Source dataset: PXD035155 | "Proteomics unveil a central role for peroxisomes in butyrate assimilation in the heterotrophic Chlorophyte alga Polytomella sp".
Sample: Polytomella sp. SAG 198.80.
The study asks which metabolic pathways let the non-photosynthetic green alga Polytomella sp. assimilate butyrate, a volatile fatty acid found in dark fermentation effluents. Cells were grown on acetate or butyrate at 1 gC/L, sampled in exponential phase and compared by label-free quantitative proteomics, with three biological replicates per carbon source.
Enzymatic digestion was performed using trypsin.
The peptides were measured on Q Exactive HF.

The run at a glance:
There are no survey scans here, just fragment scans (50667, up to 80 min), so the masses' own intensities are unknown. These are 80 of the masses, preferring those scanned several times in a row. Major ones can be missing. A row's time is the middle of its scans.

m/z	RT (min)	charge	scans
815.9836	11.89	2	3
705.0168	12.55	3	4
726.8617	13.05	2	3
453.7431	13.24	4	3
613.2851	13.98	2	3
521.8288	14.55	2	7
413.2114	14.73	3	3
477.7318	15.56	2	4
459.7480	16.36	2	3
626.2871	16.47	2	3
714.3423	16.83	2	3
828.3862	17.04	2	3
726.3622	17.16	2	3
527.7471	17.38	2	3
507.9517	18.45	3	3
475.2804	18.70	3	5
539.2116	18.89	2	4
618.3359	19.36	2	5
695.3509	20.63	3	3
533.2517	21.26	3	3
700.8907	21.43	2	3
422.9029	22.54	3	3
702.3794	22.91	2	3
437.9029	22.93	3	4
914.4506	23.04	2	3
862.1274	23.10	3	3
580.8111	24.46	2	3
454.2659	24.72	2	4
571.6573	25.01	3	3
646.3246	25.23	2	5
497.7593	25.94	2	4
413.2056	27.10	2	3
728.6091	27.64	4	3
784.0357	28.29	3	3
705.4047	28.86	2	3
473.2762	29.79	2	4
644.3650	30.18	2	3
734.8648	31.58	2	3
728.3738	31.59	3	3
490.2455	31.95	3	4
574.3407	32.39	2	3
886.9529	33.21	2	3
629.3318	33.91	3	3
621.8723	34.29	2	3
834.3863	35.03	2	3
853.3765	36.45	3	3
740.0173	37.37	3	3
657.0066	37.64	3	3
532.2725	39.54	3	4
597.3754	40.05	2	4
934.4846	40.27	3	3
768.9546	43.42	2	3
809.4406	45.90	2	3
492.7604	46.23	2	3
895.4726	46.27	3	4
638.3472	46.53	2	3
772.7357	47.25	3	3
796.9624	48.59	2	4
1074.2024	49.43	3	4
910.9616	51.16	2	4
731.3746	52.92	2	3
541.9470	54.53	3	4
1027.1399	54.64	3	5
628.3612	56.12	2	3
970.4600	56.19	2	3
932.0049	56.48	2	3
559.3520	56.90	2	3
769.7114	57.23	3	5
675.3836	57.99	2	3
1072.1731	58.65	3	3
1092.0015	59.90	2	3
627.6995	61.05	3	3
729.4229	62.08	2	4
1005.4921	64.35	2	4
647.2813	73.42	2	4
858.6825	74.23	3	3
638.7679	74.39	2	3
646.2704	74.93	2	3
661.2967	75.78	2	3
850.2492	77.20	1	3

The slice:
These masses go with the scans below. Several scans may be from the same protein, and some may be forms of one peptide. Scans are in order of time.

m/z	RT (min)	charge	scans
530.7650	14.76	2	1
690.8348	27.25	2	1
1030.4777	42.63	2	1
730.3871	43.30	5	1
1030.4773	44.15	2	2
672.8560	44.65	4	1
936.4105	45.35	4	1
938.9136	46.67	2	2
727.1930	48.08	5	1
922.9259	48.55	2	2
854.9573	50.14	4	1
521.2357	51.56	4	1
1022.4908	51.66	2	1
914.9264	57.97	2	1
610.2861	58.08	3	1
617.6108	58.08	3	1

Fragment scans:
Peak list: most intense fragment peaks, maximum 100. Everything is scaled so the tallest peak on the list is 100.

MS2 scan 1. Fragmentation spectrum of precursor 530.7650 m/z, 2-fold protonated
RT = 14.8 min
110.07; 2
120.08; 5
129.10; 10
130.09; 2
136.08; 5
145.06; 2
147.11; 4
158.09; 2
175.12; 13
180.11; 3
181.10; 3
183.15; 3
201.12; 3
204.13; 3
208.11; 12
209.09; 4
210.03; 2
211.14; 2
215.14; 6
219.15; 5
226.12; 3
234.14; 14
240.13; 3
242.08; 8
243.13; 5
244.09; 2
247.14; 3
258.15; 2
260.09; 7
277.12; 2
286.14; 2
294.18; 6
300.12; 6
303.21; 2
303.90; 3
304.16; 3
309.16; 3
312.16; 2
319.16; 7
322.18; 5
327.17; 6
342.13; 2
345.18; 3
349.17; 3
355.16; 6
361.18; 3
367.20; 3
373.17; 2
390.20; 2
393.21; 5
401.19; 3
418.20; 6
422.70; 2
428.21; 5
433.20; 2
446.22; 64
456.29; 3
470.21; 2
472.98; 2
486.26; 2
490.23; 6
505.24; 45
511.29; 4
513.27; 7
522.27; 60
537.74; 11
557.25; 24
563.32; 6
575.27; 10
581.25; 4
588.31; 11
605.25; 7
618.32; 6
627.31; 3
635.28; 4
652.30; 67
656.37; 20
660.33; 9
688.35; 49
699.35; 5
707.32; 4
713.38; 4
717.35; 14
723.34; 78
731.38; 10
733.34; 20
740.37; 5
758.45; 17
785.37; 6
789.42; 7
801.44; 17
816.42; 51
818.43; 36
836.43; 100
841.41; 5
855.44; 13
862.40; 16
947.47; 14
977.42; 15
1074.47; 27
Fragment assignments:
- y1-H2O, 129.10
- y1-NH3, 130.09
- a2, 145.06
- y1, 147.11
- y2, 234.14
- b3-H2O, 242.08
- b3, 260.09
- a4, 345.18
- y3, 349.17
- b4-H2O, 355.16
- b4, 373.17
- y4-H2O, 428.21
- y4, 446.22
- b5, 486.26
- y5-H2O, 557.25
- y5, 575.27
- y6, 688.35
- y7, 801.44
Possible peptides:
1. N(deam)GSIIEPDSK (near certain, 98%)
Source protein: Citrate synthase (PPAR00522_LOCUS15355, A0A6U0X887, Polytomella parva)

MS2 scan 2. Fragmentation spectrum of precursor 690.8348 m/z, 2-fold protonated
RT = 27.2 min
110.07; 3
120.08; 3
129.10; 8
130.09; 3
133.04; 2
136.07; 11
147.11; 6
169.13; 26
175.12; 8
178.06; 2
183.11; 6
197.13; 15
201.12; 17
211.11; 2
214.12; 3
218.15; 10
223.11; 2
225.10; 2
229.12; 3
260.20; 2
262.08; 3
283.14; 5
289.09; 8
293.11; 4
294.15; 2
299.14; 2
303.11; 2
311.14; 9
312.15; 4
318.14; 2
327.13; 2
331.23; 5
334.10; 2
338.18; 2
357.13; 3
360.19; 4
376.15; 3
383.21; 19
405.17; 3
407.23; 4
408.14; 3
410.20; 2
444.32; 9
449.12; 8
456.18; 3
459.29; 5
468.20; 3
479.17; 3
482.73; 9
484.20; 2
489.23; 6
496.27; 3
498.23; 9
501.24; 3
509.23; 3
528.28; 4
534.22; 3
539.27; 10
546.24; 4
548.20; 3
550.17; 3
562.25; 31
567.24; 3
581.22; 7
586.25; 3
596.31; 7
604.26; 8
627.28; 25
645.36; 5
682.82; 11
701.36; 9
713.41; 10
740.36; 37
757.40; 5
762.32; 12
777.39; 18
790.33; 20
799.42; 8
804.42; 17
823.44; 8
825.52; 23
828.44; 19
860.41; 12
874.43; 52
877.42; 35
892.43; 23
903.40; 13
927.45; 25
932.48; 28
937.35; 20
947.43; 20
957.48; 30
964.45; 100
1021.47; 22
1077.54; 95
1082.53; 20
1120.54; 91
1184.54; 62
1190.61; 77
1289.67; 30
Fragment assignments:
- y1-H2O, 129.10
- y1-NH3, 130.09
- immonium Y, 136.07
- y1, 147.11
- a2, 169.13
- b2, 197.13
- y2-NH3, 201.12
- y2, 218.15
- y3, 331.23
- DAM(ox) internal, 334.10
- b3, 360.19
- M(ox)DL internal, 376.15
- YED internal, 408.14
- y4, 444.32
- YEDA internal, 479.17
- b4, 489.23
- b5-H2O, 586.25
- b5, 604.26
- y8-CH4SO, 828.44
- y8-H2O, 874.43
- y8, 892.43
- b8, 937.35
- y9-CH4SO, 957.48
- y9, 1021.47
- y10-CH4SO, 1120.54
- y10, 1184.54
Possible peptides:
1. PVYEDAM(ox)DLIAK (near certain, 99%)
Source protein: Citrate synthase (PPAR00522_LOCUS15355, A0A6U0X887, Polytomella parva)

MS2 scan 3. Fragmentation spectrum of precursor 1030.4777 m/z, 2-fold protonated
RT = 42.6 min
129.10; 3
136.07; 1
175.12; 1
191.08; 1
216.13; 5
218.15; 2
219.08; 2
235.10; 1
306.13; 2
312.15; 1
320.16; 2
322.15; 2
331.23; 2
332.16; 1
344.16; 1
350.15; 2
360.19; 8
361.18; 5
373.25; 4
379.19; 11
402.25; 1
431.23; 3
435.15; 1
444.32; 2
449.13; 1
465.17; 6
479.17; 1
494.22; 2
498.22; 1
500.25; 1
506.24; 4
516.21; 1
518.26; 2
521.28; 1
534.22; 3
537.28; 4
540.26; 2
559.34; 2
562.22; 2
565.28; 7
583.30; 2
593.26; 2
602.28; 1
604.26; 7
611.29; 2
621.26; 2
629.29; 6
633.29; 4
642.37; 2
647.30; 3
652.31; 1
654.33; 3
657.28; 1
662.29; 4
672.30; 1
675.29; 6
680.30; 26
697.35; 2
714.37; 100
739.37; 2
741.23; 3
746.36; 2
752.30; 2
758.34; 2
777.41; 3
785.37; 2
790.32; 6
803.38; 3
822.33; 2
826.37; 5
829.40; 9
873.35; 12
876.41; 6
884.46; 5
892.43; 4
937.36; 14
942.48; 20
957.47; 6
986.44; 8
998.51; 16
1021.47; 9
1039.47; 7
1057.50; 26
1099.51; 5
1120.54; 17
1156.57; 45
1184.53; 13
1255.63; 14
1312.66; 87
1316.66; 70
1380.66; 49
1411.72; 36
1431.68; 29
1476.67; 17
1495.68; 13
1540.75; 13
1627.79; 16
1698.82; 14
Relative to scan 2, the neutral mass is about 679.29 Da heavier. The peaks in common include scan 2's y2, y3, y4, y8, y9 and y10. Shifted by that mass: scan 2's b2 to 876.41 (b7 here), b3 to 1039.47 (b8 here).
Fragment assignments:
- y1-H2O, 129.10
- immonium Y, 136.07
- b2, 216.13
- y2, 218.15
- y3, 331.23
- b3-H2O, 361.18
- b3, 379.19
- y4, 444.32
- a4, 537.28
- y5, 559.34
- b4, 565.28
- b5-H2O, 662.29
- b5, 680.30
- y7, 777.41
- b7, 876.41
- y8, 892.43
- y9, 1021.47
- b8, 1039.47
- y10-CH4SO, 1120.54
- y10, 1184.53
- y12-CH4SO, 1316.66
- y12, 1380.66
- y13, 1495.68
Possible peptides:
1. SKYWDPVYEDAM(ox)DLIAK (near certain, 99%)
Source protein: Citrate synthase (PPAR00522_LOCUS15355, A0A6U0X887, Polytomella parva)
Looks chimeric with: VIM(ox)ASEVGVVDIDPEDVVR/2 at m/z 1029.52, with y1 175.12, b3 360.19, y3 373.25, b4 431.23, b5 518.26, b6 647.30, y6 714.37, y7 829.40, y8 942.48, y9 1057.50, y10 1156.57, y11 1255.63, y12 1312.66

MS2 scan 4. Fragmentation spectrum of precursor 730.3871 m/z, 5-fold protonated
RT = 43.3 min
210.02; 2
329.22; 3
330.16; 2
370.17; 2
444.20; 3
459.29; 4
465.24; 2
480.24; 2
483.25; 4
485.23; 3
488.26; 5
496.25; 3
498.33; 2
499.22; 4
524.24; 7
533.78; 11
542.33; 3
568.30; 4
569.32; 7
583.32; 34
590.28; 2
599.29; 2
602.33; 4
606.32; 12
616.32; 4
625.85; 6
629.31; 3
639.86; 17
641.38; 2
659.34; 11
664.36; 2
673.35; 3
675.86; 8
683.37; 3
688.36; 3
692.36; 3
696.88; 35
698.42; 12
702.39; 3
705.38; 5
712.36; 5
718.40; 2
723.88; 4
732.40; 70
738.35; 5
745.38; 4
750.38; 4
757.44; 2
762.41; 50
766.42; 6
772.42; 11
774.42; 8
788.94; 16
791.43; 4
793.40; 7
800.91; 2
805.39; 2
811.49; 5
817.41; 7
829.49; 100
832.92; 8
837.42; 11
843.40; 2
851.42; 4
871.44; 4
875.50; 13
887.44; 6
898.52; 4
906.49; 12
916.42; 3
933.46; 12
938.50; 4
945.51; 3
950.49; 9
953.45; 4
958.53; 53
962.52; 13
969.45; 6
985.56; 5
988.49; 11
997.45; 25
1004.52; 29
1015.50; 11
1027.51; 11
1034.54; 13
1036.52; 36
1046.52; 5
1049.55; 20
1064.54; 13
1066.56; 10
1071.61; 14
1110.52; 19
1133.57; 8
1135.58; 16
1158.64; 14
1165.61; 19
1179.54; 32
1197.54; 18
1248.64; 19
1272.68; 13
Fragment assignments:
- b3, 329.22
- y4, 459.29
- PTSTH internal, 524.24
- b9++, 533.78
- y5-CH4SO, 542.33
- b10++, 583.32
- y5, 606.32
- b11++, 639.86
- y6-NH3, 688.36
- b12++, 696.88
- y7-CH4SO, 698.42
- y6, 705.38
- b13-NH3++, 723.88
- b13++, 732.40
- PEHVFQ internal, 738.35
- y7-NH3, 745.38
- y7, 762.41
- b14++, 788.94
- b7, 791.43
- y8, 875.50
- b8, 938.50
- y9-NH3, 945.51
- y9, 962.52
- y19-CH4SO++, 1004.52
- y19-H2O++, 1027.51
- y19++, 1036.52
- b9, 1066.56
- b10, 1165.61
Possible peptides:
1. SKIPEHVFQVINALPTSTHPM(ox)TQLSIGVM(ox)ALQK (very likely, 90%)
Source protein: Citrate synthase (PPAR00522_LOCUS15355, A0A6U0X887, Polytomella parva)
Looks chimeric with: SVNSLEPSFPILR/2 at m/z 729.89, with y4 498.33, y7 829.49, y8 958.53, y9 1071.61

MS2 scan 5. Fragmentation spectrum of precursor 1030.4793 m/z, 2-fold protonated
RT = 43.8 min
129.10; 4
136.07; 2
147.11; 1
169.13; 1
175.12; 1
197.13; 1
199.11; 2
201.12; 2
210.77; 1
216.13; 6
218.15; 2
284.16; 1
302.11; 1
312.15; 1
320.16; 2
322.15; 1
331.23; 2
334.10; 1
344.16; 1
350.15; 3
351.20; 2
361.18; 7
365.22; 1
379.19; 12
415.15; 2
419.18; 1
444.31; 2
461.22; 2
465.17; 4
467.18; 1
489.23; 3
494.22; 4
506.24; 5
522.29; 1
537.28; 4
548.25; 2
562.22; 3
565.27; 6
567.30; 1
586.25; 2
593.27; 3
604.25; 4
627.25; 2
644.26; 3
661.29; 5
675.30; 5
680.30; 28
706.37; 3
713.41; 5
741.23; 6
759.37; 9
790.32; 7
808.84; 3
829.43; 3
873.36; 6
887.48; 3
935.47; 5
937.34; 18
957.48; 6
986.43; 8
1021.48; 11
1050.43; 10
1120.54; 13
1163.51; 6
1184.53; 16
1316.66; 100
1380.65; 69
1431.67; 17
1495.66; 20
Same precursor as scan 3. Recurring here: scan 3's b4, b5, y2, y3, y4, y9, y10 and y12.
Fragment assignments:
- y1-H2O, 129.10
- immonium Y, 136.07
- y1, 147.11
- b2-NH3, 199.11
- y2-NH3, 201.12
- b2, 216.13
- y2, 218.15
- DPV internal, 312.15
- y3, 331.23
- DAM(ox) internal, 334.10
- a3, 351.20
- b3-H2O, 361.18
- b3, 379.19
- y4, 444.31
- YWD internal, 465.17
- PVYE internal, 489.23
- a4, 537.28
- b4-NH3, 548.25
- b4, 565.27
- KYWD internal, 593.27
- PVYED internal, 604.25
- PVYEDA internal, 675.30
- b5, 680.30
- y6, 706.37
- y7-CH4SO, 713.41
- b13++, 808.84
- y9-CH4SO, 957.48
- y9, 1021.48
- y10-CH4SO, 1120.54
- y10, 1184.53
- y12-CH4SO, 1316.66
- y12, 1380.65
Possible peptides:
1. SKYWDPVYEDAM(ox)DLIAK (near certain, 99%)
Source protein: Citrate synthase (PPAR00522_LOCUS15355, A0A6U0X887, Polytomella parva)

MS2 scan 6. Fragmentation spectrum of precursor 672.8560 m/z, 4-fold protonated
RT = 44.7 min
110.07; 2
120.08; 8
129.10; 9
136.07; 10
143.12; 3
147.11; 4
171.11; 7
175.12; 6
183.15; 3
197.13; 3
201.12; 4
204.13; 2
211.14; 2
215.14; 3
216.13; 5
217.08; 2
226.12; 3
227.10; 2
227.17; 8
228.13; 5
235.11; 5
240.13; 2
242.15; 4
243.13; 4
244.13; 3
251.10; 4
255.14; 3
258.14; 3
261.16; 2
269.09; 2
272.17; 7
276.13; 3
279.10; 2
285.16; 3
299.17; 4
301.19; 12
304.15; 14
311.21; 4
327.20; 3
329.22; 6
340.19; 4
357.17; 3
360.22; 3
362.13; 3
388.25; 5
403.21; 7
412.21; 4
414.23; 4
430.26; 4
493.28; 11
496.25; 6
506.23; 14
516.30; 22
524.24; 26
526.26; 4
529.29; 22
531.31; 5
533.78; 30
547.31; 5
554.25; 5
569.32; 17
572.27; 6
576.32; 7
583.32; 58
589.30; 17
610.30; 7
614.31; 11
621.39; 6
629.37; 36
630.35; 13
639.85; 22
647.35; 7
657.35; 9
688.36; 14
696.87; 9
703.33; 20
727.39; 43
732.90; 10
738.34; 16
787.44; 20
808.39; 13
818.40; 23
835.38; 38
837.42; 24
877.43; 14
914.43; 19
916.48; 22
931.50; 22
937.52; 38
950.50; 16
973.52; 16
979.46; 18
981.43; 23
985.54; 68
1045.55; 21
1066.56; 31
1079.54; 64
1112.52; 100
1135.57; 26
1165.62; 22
Relative to scan 4, this peptide measures about 959.50 Da lighter. Recurring here: that scan's b3, b9, b9++, b10, b10++, b11++ and b12++.
Fragment assignments:
- immonium H, 110.07
- immonium F, 120.08
- b2, 216.13
- y2-H2O, 242.15
- y2-NH3, 243.13
- INA internal, 299.17
- b3-H2O, 311.21
- VIN internal, 327.20
- b3, 329.22
- IPE internal, 340.19
- PTSTH internal, 524.24
- b9++, 533.78
- y5-NH3, 572.27
- b10++, 583.32
- y5, 589.30
- b11++, 639.85
- b12-NH3++, 688.36
- b12++, 696.87
- y8, 914.43
- b17++, 931.50
- b18-NH3++, 973.52
- b9, 1066.56
- y10, 1112.52
- b10, 1165.62
Possible peptides:
1. SKIPEHVFQVINALPTSTHPMTQL (very likely, 90%)
Source protein: Citrate synthase (PPAR00522_LOCUS15355, A0A6U0X887, Polytomella parva)

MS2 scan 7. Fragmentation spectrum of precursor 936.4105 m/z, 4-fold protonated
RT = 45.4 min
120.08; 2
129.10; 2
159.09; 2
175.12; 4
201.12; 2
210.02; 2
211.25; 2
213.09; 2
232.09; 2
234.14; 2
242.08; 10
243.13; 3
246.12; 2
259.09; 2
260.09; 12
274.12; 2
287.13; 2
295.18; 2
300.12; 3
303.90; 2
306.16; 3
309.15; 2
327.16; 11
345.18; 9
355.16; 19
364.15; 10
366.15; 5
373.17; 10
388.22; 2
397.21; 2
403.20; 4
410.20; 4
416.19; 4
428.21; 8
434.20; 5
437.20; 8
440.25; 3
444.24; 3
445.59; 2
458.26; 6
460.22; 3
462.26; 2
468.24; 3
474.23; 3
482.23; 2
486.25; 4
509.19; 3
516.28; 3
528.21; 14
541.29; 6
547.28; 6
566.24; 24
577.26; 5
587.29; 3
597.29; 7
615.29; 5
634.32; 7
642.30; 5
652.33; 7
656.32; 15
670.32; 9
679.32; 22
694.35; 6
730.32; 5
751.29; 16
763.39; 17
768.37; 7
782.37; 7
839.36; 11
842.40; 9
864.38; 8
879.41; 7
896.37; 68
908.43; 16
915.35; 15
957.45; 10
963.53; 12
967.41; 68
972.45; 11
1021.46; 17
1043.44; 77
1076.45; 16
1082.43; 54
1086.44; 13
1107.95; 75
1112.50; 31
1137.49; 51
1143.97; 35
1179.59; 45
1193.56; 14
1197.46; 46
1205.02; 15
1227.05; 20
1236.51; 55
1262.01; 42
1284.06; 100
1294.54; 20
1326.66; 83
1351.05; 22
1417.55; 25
Fragment assignments:
- immonium W, 159.09
- y1, 175.12
- a3, 232.09
- b3-H2O, 242.08
- b3, 260.09
- PDS internal, 300.12
- y2, 306.16
- a4, 345.18
- b4-H2O, 355.16
- b4, 373.17
- PDSK internal, 428.21
- y3, 437.20
- DSKL internal, 444.24
- a5, 458.26
- b5-H2O, 468.24
- b5, 486.25
- PDSKL internal, 541.29
- y4, 566.24
- b6-H2O, 597.29
- b6, 615.29
- PDSKLD internal, 656.32
- y5, 679.32
- y6, 839.36
- y7, 896.37
- y15++, 915.35
- y8, 967.41
- y9, 1082.43
- y19++, 1107.95
- y10, 1197.46
- y21++, 1236.51
- y12, 1417.55
Possible peptides:
1. N(deam)GSIIEPDSKLDWAANLSHQM(ox)GYDDAGC(cam)IEMMR isolated at M+1 (very likely, 90%)
Source protein: Citrate synthase (PPAR00522_LOCUS15355, A0A6U0X887, Polytomella parva)

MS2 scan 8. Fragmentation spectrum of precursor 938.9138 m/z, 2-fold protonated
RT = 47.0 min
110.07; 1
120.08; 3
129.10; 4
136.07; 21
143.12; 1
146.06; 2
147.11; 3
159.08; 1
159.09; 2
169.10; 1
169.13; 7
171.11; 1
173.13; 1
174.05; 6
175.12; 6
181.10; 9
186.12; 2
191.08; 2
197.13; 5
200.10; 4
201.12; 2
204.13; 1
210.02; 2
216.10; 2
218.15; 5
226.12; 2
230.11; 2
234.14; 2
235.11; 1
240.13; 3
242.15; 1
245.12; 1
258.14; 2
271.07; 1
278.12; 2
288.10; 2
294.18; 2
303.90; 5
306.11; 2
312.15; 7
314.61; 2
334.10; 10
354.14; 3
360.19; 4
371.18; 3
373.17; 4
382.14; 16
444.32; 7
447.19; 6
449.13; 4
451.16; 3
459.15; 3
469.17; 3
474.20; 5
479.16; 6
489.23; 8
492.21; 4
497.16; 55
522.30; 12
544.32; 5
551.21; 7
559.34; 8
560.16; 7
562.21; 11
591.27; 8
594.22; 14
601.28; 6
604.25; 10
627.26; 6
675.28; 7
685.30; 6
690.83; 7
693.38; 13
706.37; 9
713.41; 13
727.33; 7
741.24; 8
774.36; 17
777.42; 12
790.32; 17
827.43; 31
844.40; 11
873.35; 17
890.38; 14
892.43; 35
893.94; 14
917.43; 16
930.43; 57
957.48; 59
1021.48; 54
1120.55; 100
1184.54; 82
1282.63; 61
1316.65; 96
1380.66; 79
Relative to scan 3, the neutral mass is about 183.13 Da lighter. The peaks in common include that scan's y2, y4, y5, y7, y8, y9, y10 and y12. Moved by the same mass: that scan's b5 to 497.16 (b3 here).
Fragment assignments:
- y1-H2O, 129.10
- immonium Y, 136.07
- y1, 147.11
- immonium W, 159.09
- y2-NH3, 201.12
- y2, 218.15
- DPV internal, 312.15
- DAM(ox) internal, 334.10
- a2, 354.14
- PVY internal, 360.19
- b2, 382.14
- y4, 444.32
- AM(ox)DL internal, 447.19
- DAM(ox)D internal, 449.13
- a3, 469.17
- b3-H2O, 479.16
- PVYE internal, 489.23
- b3, 497.16
- y5, 559.34
- b4, 594.22
- y12++, 690.83
- y6, 706.37
- y7, 777.42
- y8, 892.43
- y9-CH4SO, 957.48
- y9, 1021.48
- y10, 1184.54
- y12, 1380.66
Possible peptides:
1. YW(diox)DPVYEDAM(ox)DLIAK (very likely, 90%)
Source protein: Citrate synthase (PPAR00522_LOCUS15355, A0A6U0X887, Polytomella parva)

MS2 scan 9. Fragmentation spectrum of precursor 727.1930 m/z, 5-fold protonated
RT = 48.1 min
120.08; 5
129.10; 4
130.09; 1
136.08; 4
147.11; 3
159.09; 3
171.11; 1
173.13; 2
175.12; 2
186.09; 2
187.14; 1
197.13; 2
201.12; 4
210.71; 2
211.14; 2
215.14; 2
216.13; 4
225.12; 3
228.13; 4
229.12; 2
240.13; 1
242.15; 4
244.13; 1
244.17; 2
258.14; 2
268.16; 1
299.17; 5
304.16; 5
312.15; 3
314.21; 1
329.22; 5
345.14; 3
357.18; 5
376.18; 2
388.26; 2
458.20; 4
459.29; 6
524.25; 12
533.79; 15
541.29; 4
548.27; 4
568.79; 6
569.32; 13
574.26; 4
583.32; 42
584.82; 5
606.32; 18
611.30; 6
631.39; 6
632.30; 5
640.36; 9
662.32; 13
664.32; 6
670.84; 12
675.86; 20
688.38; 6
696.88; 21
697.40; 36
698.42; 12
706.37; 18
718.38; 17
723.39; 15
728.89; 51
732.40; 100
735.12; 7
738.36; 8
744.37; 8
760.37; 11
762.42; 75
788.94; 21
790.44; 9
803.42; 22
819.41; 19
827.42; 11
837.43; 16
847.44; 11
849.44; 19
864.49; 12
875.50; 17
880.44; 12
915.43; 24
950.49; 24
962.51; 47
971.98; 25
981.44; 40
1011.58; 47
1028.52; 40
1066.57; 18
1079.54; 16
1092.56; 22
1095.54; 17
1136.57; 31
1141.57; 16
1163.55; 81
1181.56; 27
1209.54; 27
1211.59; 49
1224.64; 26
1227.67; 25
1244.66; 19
Relative to scan 4, the neutral mass is about 15.97 Da lighter. The peaks in common include scan 4's b10++, b12++, b13++, b14++, y4, y5, y7 and y8. Moved by the same mass, divided by the ion's charge: that scan's y19++ to 1028.52.
Fragment assignments:
- immonium F, 120.08
- y1-H2O, 129.10
- y1-NH3, 130.09
- y1, 147.11
- b2, 216.13
- y2-NH3, 258.14
- LSI internal, 314.21
- b3, 329.22
- y3, 388.26
- y4, 459.29
- PTSTH internal, 524.25
- b9++, 533.79
- b10++, 583.32
- y5, 606.32
- y6-NH3, 688.38
- b12++, 696.88
- y13++, 718.38
- b13-H2O++, 723.39
- b13++, 732.40
- y7, 762.42
- b14++, 788.94
- y8, 875.50
- y19++, 1028.52
- b9, 1066.57
Possible peptides:
1. SKIPEHVFQVINALPTSTHPMTQLSIGVM(ox)ALQK (very likely, 90%)
Source protein: Citrate synthase (PPAR00522_LOCUS15355, A0A6U0X887, Polytomella parva)

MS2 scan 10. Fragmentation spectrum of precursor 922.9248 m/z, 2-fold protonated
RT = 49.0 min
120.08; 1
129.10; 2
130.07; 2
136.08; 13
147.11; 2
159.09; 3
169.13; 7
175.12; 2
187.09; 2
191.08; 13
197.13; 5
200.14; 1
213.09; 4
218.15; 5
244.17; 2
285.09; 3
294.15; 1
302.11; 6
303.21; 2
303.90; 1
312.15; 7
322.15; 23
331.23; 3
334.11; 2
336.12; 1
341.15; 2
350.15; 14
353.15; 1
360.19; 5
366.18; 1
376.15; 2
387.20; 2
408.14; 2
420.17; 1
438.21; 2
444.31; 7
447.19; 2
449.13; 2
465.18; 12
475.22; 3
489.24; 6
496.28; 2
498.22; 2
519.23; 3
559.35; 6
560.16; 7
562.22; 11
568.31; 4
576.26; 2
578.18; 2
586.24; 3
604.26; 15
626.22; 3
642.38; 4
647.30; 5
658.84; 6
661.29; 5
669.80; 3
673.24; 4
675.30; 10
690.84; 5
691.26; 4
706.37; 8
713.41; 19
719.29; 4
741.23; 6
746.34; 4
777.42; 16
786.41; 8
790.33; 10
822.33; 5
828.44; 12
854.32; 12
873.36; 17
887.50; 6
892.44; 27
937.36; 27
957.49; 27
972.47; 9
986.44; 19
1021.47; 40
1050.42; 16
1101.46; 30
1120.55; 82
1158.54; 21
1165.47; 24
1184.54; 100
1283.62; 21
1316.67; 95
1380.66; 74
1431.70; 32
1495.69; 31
Against scan 8, the neutral mass is about 31.98 Da lighter. Recurring here: scan 8's y5, y6, y7, y8, y9, y10, y12 and y12++. Shifted by that mass: that scan's b2 to 350.15, b3 to 465.18.
Fragment assignments:
- y1-H2O, 129.10
- immonium Y, 136.08
- y1, 147.11
- immonium W, 159.09
- y2-H2O, 200.14
- y2, 218.15
- DPV internal, 312.15
- a2, 322.15
- y3, 331.23
- DAM(ox) internal, 334.11
- b2, 350.15
- PVY internal, 360.19
- M(ox)DL internal, 376.15
- YED internal, 408.14
- y8-NH3++, 438.21
- y4, 444.31
- AM(ox)DL internal, 447.19
- DAM(ox)D internal, 449.13
- b3, 465.18
- DPVY internal, 475.22
- PVYE internal, 489.24
- y5, 559.35
- PVYED internal, 604.26
- y6-CH4SO, 642.38
- y12-CH4SO++, 658.84
- b5, 661.29
- PVYEDA internal, 675.30
- y12++, 690.84
- y6, 706.37
- y7-CH4SO, 713.41
- y7, 777.42
- y8-CH4SO, 828.44
- y8, 892.44
- y9-CH4SO, 957.49
- y9, 1021.47
- b8-H2O, 1050.42
- y10-CH4SO, 1120.55
- y10, 1184.54
- y11, 1283.62
- y12-CH4SO, 1316.67
- y12, 1380.66
- y13-CH4SO, 1431.70
- y13, 1495.69
Possible peptides:
1. YWDPVYEDAM(ox)DLIAK (near certain, 99%)
Source protein: Citrate synthase (PPAR00522_LOCUS15355, A0A6U0X887, Polytomella parva)

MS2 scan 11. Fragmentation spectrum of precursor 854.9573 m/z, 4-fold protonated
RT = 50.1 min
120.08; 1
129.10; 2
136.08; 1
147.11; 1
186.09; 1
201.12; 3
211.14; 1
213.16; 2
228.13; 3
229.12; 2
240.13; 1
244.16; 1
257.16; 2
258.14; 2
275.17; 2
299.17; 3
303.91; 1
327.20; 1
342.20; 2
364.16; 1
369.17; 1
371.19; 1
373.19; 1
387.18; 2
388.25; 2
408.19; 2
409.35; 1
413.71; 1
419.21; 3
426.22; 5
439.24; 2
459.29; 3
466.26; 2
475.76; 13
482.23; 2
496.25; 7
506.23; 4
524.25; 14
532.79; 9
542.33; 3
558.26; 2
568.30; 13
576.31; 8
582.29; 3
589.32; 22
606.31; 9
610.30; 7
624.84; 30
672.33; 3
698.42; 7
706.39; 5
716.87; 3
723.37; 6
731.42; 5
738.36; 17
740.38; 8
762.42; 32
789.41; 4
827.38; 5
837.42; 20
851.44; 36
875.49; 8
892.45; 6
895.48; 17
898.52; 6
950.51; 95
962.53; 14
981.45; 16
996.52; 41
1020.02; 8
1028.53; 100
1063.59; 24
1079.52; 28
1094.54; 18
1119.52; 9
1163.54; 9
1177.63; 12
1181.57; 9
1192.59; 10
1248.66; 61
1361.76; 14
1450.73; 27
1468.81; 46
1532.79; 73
Compared with scan 9, the neutral mass is about 215.13 Da lighter. Shared peaks include that scan's y1, y3, y4, y7, y8 and y19++. Moved by the same mass, divided by the ion's charge: that scan's b9 to 851.44 (b7 here), b9++ to 426.22 (b7++ here), b10++ to 475.76 (b8++ here), b12++ to 589.32 (b10++ here), b13++ to 624.84 (b11++ here).
Fragment assignments:
- immonium F, 120.08
- y1-H2O, 129.10
- y1, 147.11
- NA internal, 186.09
- LS internal, 201.12
- b2, 211.14
- VI internal, 213.16
- QV internal, 228.13
- y2-H2O, 257.16
- y2-NH3, 258.14
- y2, 275.17
- INA internal, 299.17
- VIN internal, 327.20
- y3, 388.25
- b7++, 426.22
- y4, 459.29
- b8++, 475.76
- PTSTH internal, 524.25
- b5, 576.31
- b10++, 589.32
- b11++, 624.84
- y7-CH4SO, 698.42
- b6, 723.37
- PEHVFQ internal, 738.36
- y7, 762.42
- b7, 851.44
- y8, 875.49
- b8, 950.51
- y9, 962.53
- y19-CH4SO++, 996.52
- y19-NH3++, 1020.02
- y19++, 1028.53
- b9, 1063.59
- b10, 1177.63
- b11, 1248.66
- b12, 1361.76
- y14-CH4SO, 1468.81
- y14, 1532.79
Possible peptides:
1. IPEHVFQVINALPTSTHPMTQLSIGVM(ox)ALQK (near certain, 99%)
Source protein: Citrate synthase (PPAR00522_LOCUS15355, A0A6U0X887, Polytomella parva)

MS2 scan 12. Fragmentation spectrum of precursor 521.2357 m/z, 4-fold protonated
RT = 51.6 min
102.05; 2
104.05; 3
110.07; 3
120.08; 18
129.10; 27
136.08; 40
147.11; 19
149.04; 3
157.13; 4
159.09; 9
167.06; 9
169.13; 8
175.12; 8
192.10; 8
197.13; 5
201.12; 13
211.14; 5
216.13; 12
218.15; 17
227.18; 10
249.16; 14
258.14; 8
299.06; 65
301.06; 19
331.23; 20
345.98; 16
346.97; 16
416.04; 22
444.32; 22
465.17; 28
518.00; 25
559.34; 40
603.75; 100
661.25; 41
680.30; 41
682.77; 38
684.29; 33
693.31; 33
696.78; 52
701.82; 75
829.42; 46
Relative to scan 5, the neutral mass is about 21.97 Da heavier. The peaks in common include scan 5's b2, b5, y1, y2, y3 and y4.
Fragment assignments:
- immonium M, 104.05
- y1-H2O, 129.10
- immonium Y, 136.08
- y1, 147.11
- immonium W, 159.09
- PV-CO internal, 169.13
- PV internal, 197.13
- y2-NH3, 201.12
- b2, 216.13
- y2, 218.15
- LI internal, 227.18
- y3, 331.23
- y4, 444.32
- YWD internal, 465.17
- y5, 559.34
- b9++, 603.75
- b5, 680.30
- b11++, 696.78
- y12++, 701.82
Possible peptides:
1. SKYWDPVYEDAMDLIAK and a potassium ion in place of a proton (+37.956 Da), position not fixed by the fragments (very likely, 90%)
Source protein: Citrate synthase (PPAR00522_LOCUS15355, A0A6U0X887, Polytomella parva)

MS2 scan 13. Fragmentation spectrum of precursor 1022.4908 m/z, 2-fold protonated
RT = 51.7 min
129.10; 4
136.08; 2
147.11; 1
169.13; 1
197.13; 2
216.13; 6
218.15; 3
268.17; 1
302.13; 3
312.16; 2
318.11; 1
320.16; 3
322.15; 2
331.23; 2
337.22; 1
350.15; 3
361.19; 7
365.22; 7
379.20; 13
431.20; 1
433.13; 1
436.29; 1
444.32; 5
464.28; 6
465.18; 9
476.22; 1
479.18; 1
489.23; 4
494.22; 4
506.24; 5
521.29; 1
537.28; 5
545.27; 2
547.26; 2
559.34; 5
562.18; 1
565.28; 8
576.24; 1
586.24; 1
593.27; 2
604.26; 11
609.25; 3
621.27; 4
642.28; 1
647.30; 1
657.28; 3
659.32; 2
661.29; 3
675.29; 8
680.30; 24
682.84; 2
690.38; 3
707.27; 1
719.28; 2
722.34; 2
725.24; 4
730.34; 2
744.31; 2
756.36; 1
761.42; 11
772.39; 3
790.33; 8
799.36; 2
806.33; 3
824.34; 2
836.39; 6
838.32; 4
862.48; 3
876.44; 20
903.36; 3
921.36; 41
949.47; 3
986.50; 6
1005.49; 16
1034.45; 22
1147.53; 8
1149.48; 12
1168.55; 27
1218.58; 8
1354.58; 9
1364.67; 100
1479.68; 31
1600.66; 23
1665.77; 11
Against scan 3, the neutral mass is about 15.97 Da lighter. Shared peaks include scan 3's b2, b3, b4, b5, y2, y3, y4 and y5. Shifted by that mass: that scan's y9 to 1005.49, y12 to 1364.67, y13 to 1479.68.
Fragment assignments:
- y1-H2O, 129.10
- immonium Y, 136.08
- y1, 147.11
- b2, 216.13
- y2, 218.15
- DPV internal, 312.16
- DAM internal, 318.11
- YW-CO internal, 322.15
- y3, 331.23
- YW internal, 350.15
- b3-H2O, 361.19
- b3, 379.20
- y4, 444.32
- YWD internal, 465.18
- YEDA internal, 479.18
- PVYE internal, 489.23
- a4, 537.28
- b4-H2O, 547.26
- y5, 559.34
- b4, 565.28
- KYWD internal, 593.27
- PVYED internal, 604.26
- b10++, 642.28
- PVYEDA internal, 675.29
- b5, 680.30
- y12++, 682.84
- y6, 690.38
- y7, 761.42
- y9, 1005.49
- b11, 1354.58
- y12, 1364.67
- y13, 1479.68
- b13, 1600.66
- y14, 1665.77
Possible peptides:
1. SKYWDPVYEDAMDLIAK (near certain, 99%)
Source protein: Citrate synthase (PPAR00522_LOCUS15355, A0A6U0X887, Polytomella parva)
Looks chimeric with: VPPAVPGIMFLSGGQSEM(ox)EATLNLNSM(ox)NK/3 at m/z 1022.16, with b2 197.13, b4 365.22, b5 464.28, y7 836.39, b9 862.48, y8 949.47

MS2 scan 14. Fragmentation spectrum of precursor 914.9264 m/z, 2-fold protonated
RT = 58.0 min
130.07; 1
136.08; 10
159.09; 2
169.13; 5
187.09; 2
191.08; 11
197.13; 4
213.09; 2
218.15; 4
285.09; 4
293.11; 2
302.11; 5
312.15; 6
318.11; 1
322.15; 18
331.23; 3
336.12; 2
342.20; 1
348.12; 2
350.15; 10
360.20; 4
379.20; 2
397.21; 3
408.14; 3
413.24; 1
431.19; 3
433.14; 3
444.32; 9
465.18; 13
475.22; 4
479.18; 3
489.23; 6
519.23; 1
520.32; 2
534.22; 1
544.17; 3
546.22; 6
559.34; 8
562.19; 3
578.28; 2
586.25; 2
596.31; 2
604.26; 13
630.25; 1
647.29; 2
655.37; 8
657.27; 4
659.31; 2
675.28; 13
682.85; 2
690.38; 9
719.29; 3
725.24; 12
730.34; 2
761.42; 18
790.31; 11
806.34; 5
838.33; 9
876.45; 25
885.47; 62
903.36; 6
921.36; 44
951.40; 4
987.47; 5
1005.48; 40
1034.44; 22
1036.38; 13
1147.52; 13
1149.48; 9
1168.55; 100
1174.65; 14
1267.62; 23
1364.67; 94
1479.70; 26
Relative to scan 10, the neutral mass is about 16.00 Da lighter. Recurring here: scan 10's b2, b3, y2, y3, y4 and y5. Shifted by that mass: scan 10's y6 to 690.38, y7 to 761.42, y8 to 876.45, y9 to 1005.48, y10 to 1168.55.
Fragment assignments:
- immonium Y, 136.08
- immonium W, 159.09
- PV-CO internal, 169.13
- PV internal, 197.13
- DP internal, 213.09
- y2, 218.15
- YE internal, 293.11
- WD internal, 302.11
- DPV internal, 312.15
- DAM internal, 318.11
- a2, 322.15
- y3, 331.23
- DLI internal, 342.20
- b2, 350.15
- YED internal, 408.14
- DLIA internal, 413.24
- AMDL internal, 431.19
- DAMD internal, 433.14
- y4, 444.32
- b3, 465.18
- DPVY internal, 475.22
- YEDA internal, 479.18
- PVYE internal, 489.23
- y5, 559.34
- PVYED internal, 604.26
- y12++, 682.85
- y6, 690.38
- y7, 761.42
- y8, 876.45
- y9-H2O, 987.47
- y9, 1005.48
- y10, 1168.55
- y11, 1267.62
- y12, 1364.67
- y13, 1479.70
Possible peptides:
1. YWDPVYEDAMDLIAK (near certain, 99%)
Source protein: Citrate synthase (PPAR00522_LOCUS15355, A0A6U0X887, Polytomella parva)

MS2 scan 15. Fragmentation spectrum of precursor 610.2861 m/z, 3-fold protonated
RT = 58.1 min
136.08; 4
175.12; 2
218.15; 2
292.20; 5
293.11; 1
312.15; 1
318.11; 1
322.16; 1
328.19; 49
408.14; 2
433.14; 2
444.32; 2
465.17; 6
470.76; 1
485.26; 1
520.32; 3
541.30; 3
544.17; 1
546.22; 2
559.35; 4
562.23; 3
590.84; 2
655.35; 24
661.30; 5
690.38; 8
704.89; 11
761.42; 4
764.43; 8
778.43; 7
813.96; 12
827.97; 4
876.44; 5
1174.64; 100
Same neutral mass as scan 14, in a different charge state and at about the same time. Recurring here: scan 14's b3, y2, y4, y5, y6, y7 and y8.
Fragment assignments:
- immonium Y, 136.08
- y2, 218.15
- a2, 322.16
- y4, 444.32
- b3, 465.17
- y5, 559.35
- b4, 562.23
- b5, 661.30
- y6, 690.38
- y7, 761.42
- y8, 876.44
Possible peptides:
1. YWDPVYEDAMDLIAK (near certain, 99%)
Source protein: Citrate synthase (PPAR00522_LOCUS15355, A0A6U0X887, Polytomella parva)

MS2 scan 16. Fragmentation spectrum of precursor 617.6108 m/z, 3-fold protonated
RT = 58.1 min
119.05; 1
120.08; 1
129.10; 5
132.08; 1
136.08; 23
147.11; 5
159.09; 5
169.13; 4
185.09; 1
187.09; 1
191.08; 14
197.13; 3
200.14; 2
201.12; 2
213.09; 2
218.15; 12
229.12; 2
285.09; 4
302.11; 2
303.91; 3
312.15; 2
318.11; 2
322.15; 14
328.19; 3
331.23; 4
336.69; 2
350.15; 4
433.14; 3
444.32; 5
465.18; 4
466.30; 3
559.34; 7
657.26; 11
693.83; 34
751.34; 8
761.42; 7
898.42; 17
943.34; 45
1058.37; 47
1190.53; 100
Compared with scan 14, the neutral mass is about 21.97 Da heavier. The peaks in common include that scan's b2, b3, y2, y3, y4 and y7. Shifted by that mass, divided by the ion's charge: scan 14's y10 to 1190.53, y12++ to 693.83.
Fragment assignments:
- y1-H2O, 129.10
- immonium Y, 136.08
- y1, 147.11
- immonium W, 159.09
- PV-CO internal, 169.13
- DP-CO internal, 185.09
- PV internal, 197.13
- y2-H2O, 200.14
- y2-NH3, 201.12
- DP internal, 213.09
- y2, 218.15
- DL internal, 229.12
- WD internal, 302.11
- DPV internal, 312.15
- AMD internal, 318.11
- a2, 322.15
- y3, 331.23
- y6-H2O++, 336.69
- b2, 350.15
- y4, 444.32
- b3, 465.18
- y12++, 693.83
- y13++, 751.34
- y7, 761.42
- y10, 1190.53
Possible peptides:
1. YWDPVYEDAMDLIAK + a sodium ion in place of a proton (+21.982 Da) (site open) (very likely, 90%)
Source protein: Citrate synthase (PPAR00522_LOCUS15355, A0A6U0X887, Polytomella parva)

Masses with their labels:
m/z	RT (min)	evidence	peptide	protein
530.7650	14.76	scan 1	N(deam)GSIIEPDSK	Citrate synthase (A0A6U0X887)
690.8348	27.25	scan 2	PVYEDAM(ox)DLIAK	Citrate synthase (A0A6U0X887)
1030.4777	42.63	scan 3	SKYWDPVYEDAM(ox)DLIAK	Citrate synthase (A0A6U0X887)
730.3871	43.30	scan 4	SKIPEHVFQVINALPTSTHPM(ox)TQLSIGVM(ox)ALQK	Citrate synthase (A0A6U0X887)
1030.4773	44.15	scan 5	SKYWDPVYEDAM(ox)DLIAK	Citrate synthase (A0A6U0X887)
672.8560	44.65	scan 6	SKIPEHVFQVINALPTSTHPMTQL	Citrate synthase (A0A6U0X887)
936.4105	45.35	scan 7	N(deam)GSIIEPDSKLDWAANLSHQM(ox)GYDDAGC(cam)IEMMR isolated at M+1	Citrate synthase (A0A6U0X887)
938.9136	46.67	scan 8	YW(diox)DPVYEDAM(ox)DLIAK	Citrate synthase (A0A6U0X887)
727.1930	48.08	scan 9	SKIPEHVFQVINALPTSTHPMTQLSIGVM(ox)ALQK	Citrate synthase (A0A6U0X887)
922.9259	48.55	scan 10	YWDPVYEDAM(ox)DLIAK	Citrate synthase (A0A6U0X887)
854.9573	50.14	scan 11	IPEHVFQVINALPTSTHPMTQLSIGVM(ox)ALQK	Citrate synthase (A0A6U0X887)
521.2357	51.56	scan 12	SKYWDPVYEDAMDLIAK + a potassium ion in place of a proton (+37.956 Da) (site open)	Citrate synthase (A0A6U0X887)
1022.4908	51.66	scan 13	SKYWDPVYEDAMDLIAK	Citrate synthase (A0A6U0X887)
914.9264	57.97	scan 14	YWDPVYEDAMDLIAK	Citrate synthase (A0A6U0X887)
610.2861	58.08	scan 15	YWDPVYEDAMDLIAK	Citrate synthase (A0A6U0X887)
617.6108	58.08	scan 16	YWDPVYEDAMDLIAK, carrying a sodium ion in place of a proton (+21.982 Da) at an undetermined site	Citrate synthase (A0A6U0X887)

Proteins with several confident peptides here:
- Scans 1, 2, 3, 4, 5, 6, 7, 8, 9, 10, 11, 12, 13, 14, 15 and 16: 8 peptides of Citrate synthase (PPAR00522_LOCUS15355, A0A6U0X887, Polytomella parva). These scans cover residues 147-179, 194-210 and 225-257 of its 463 residues.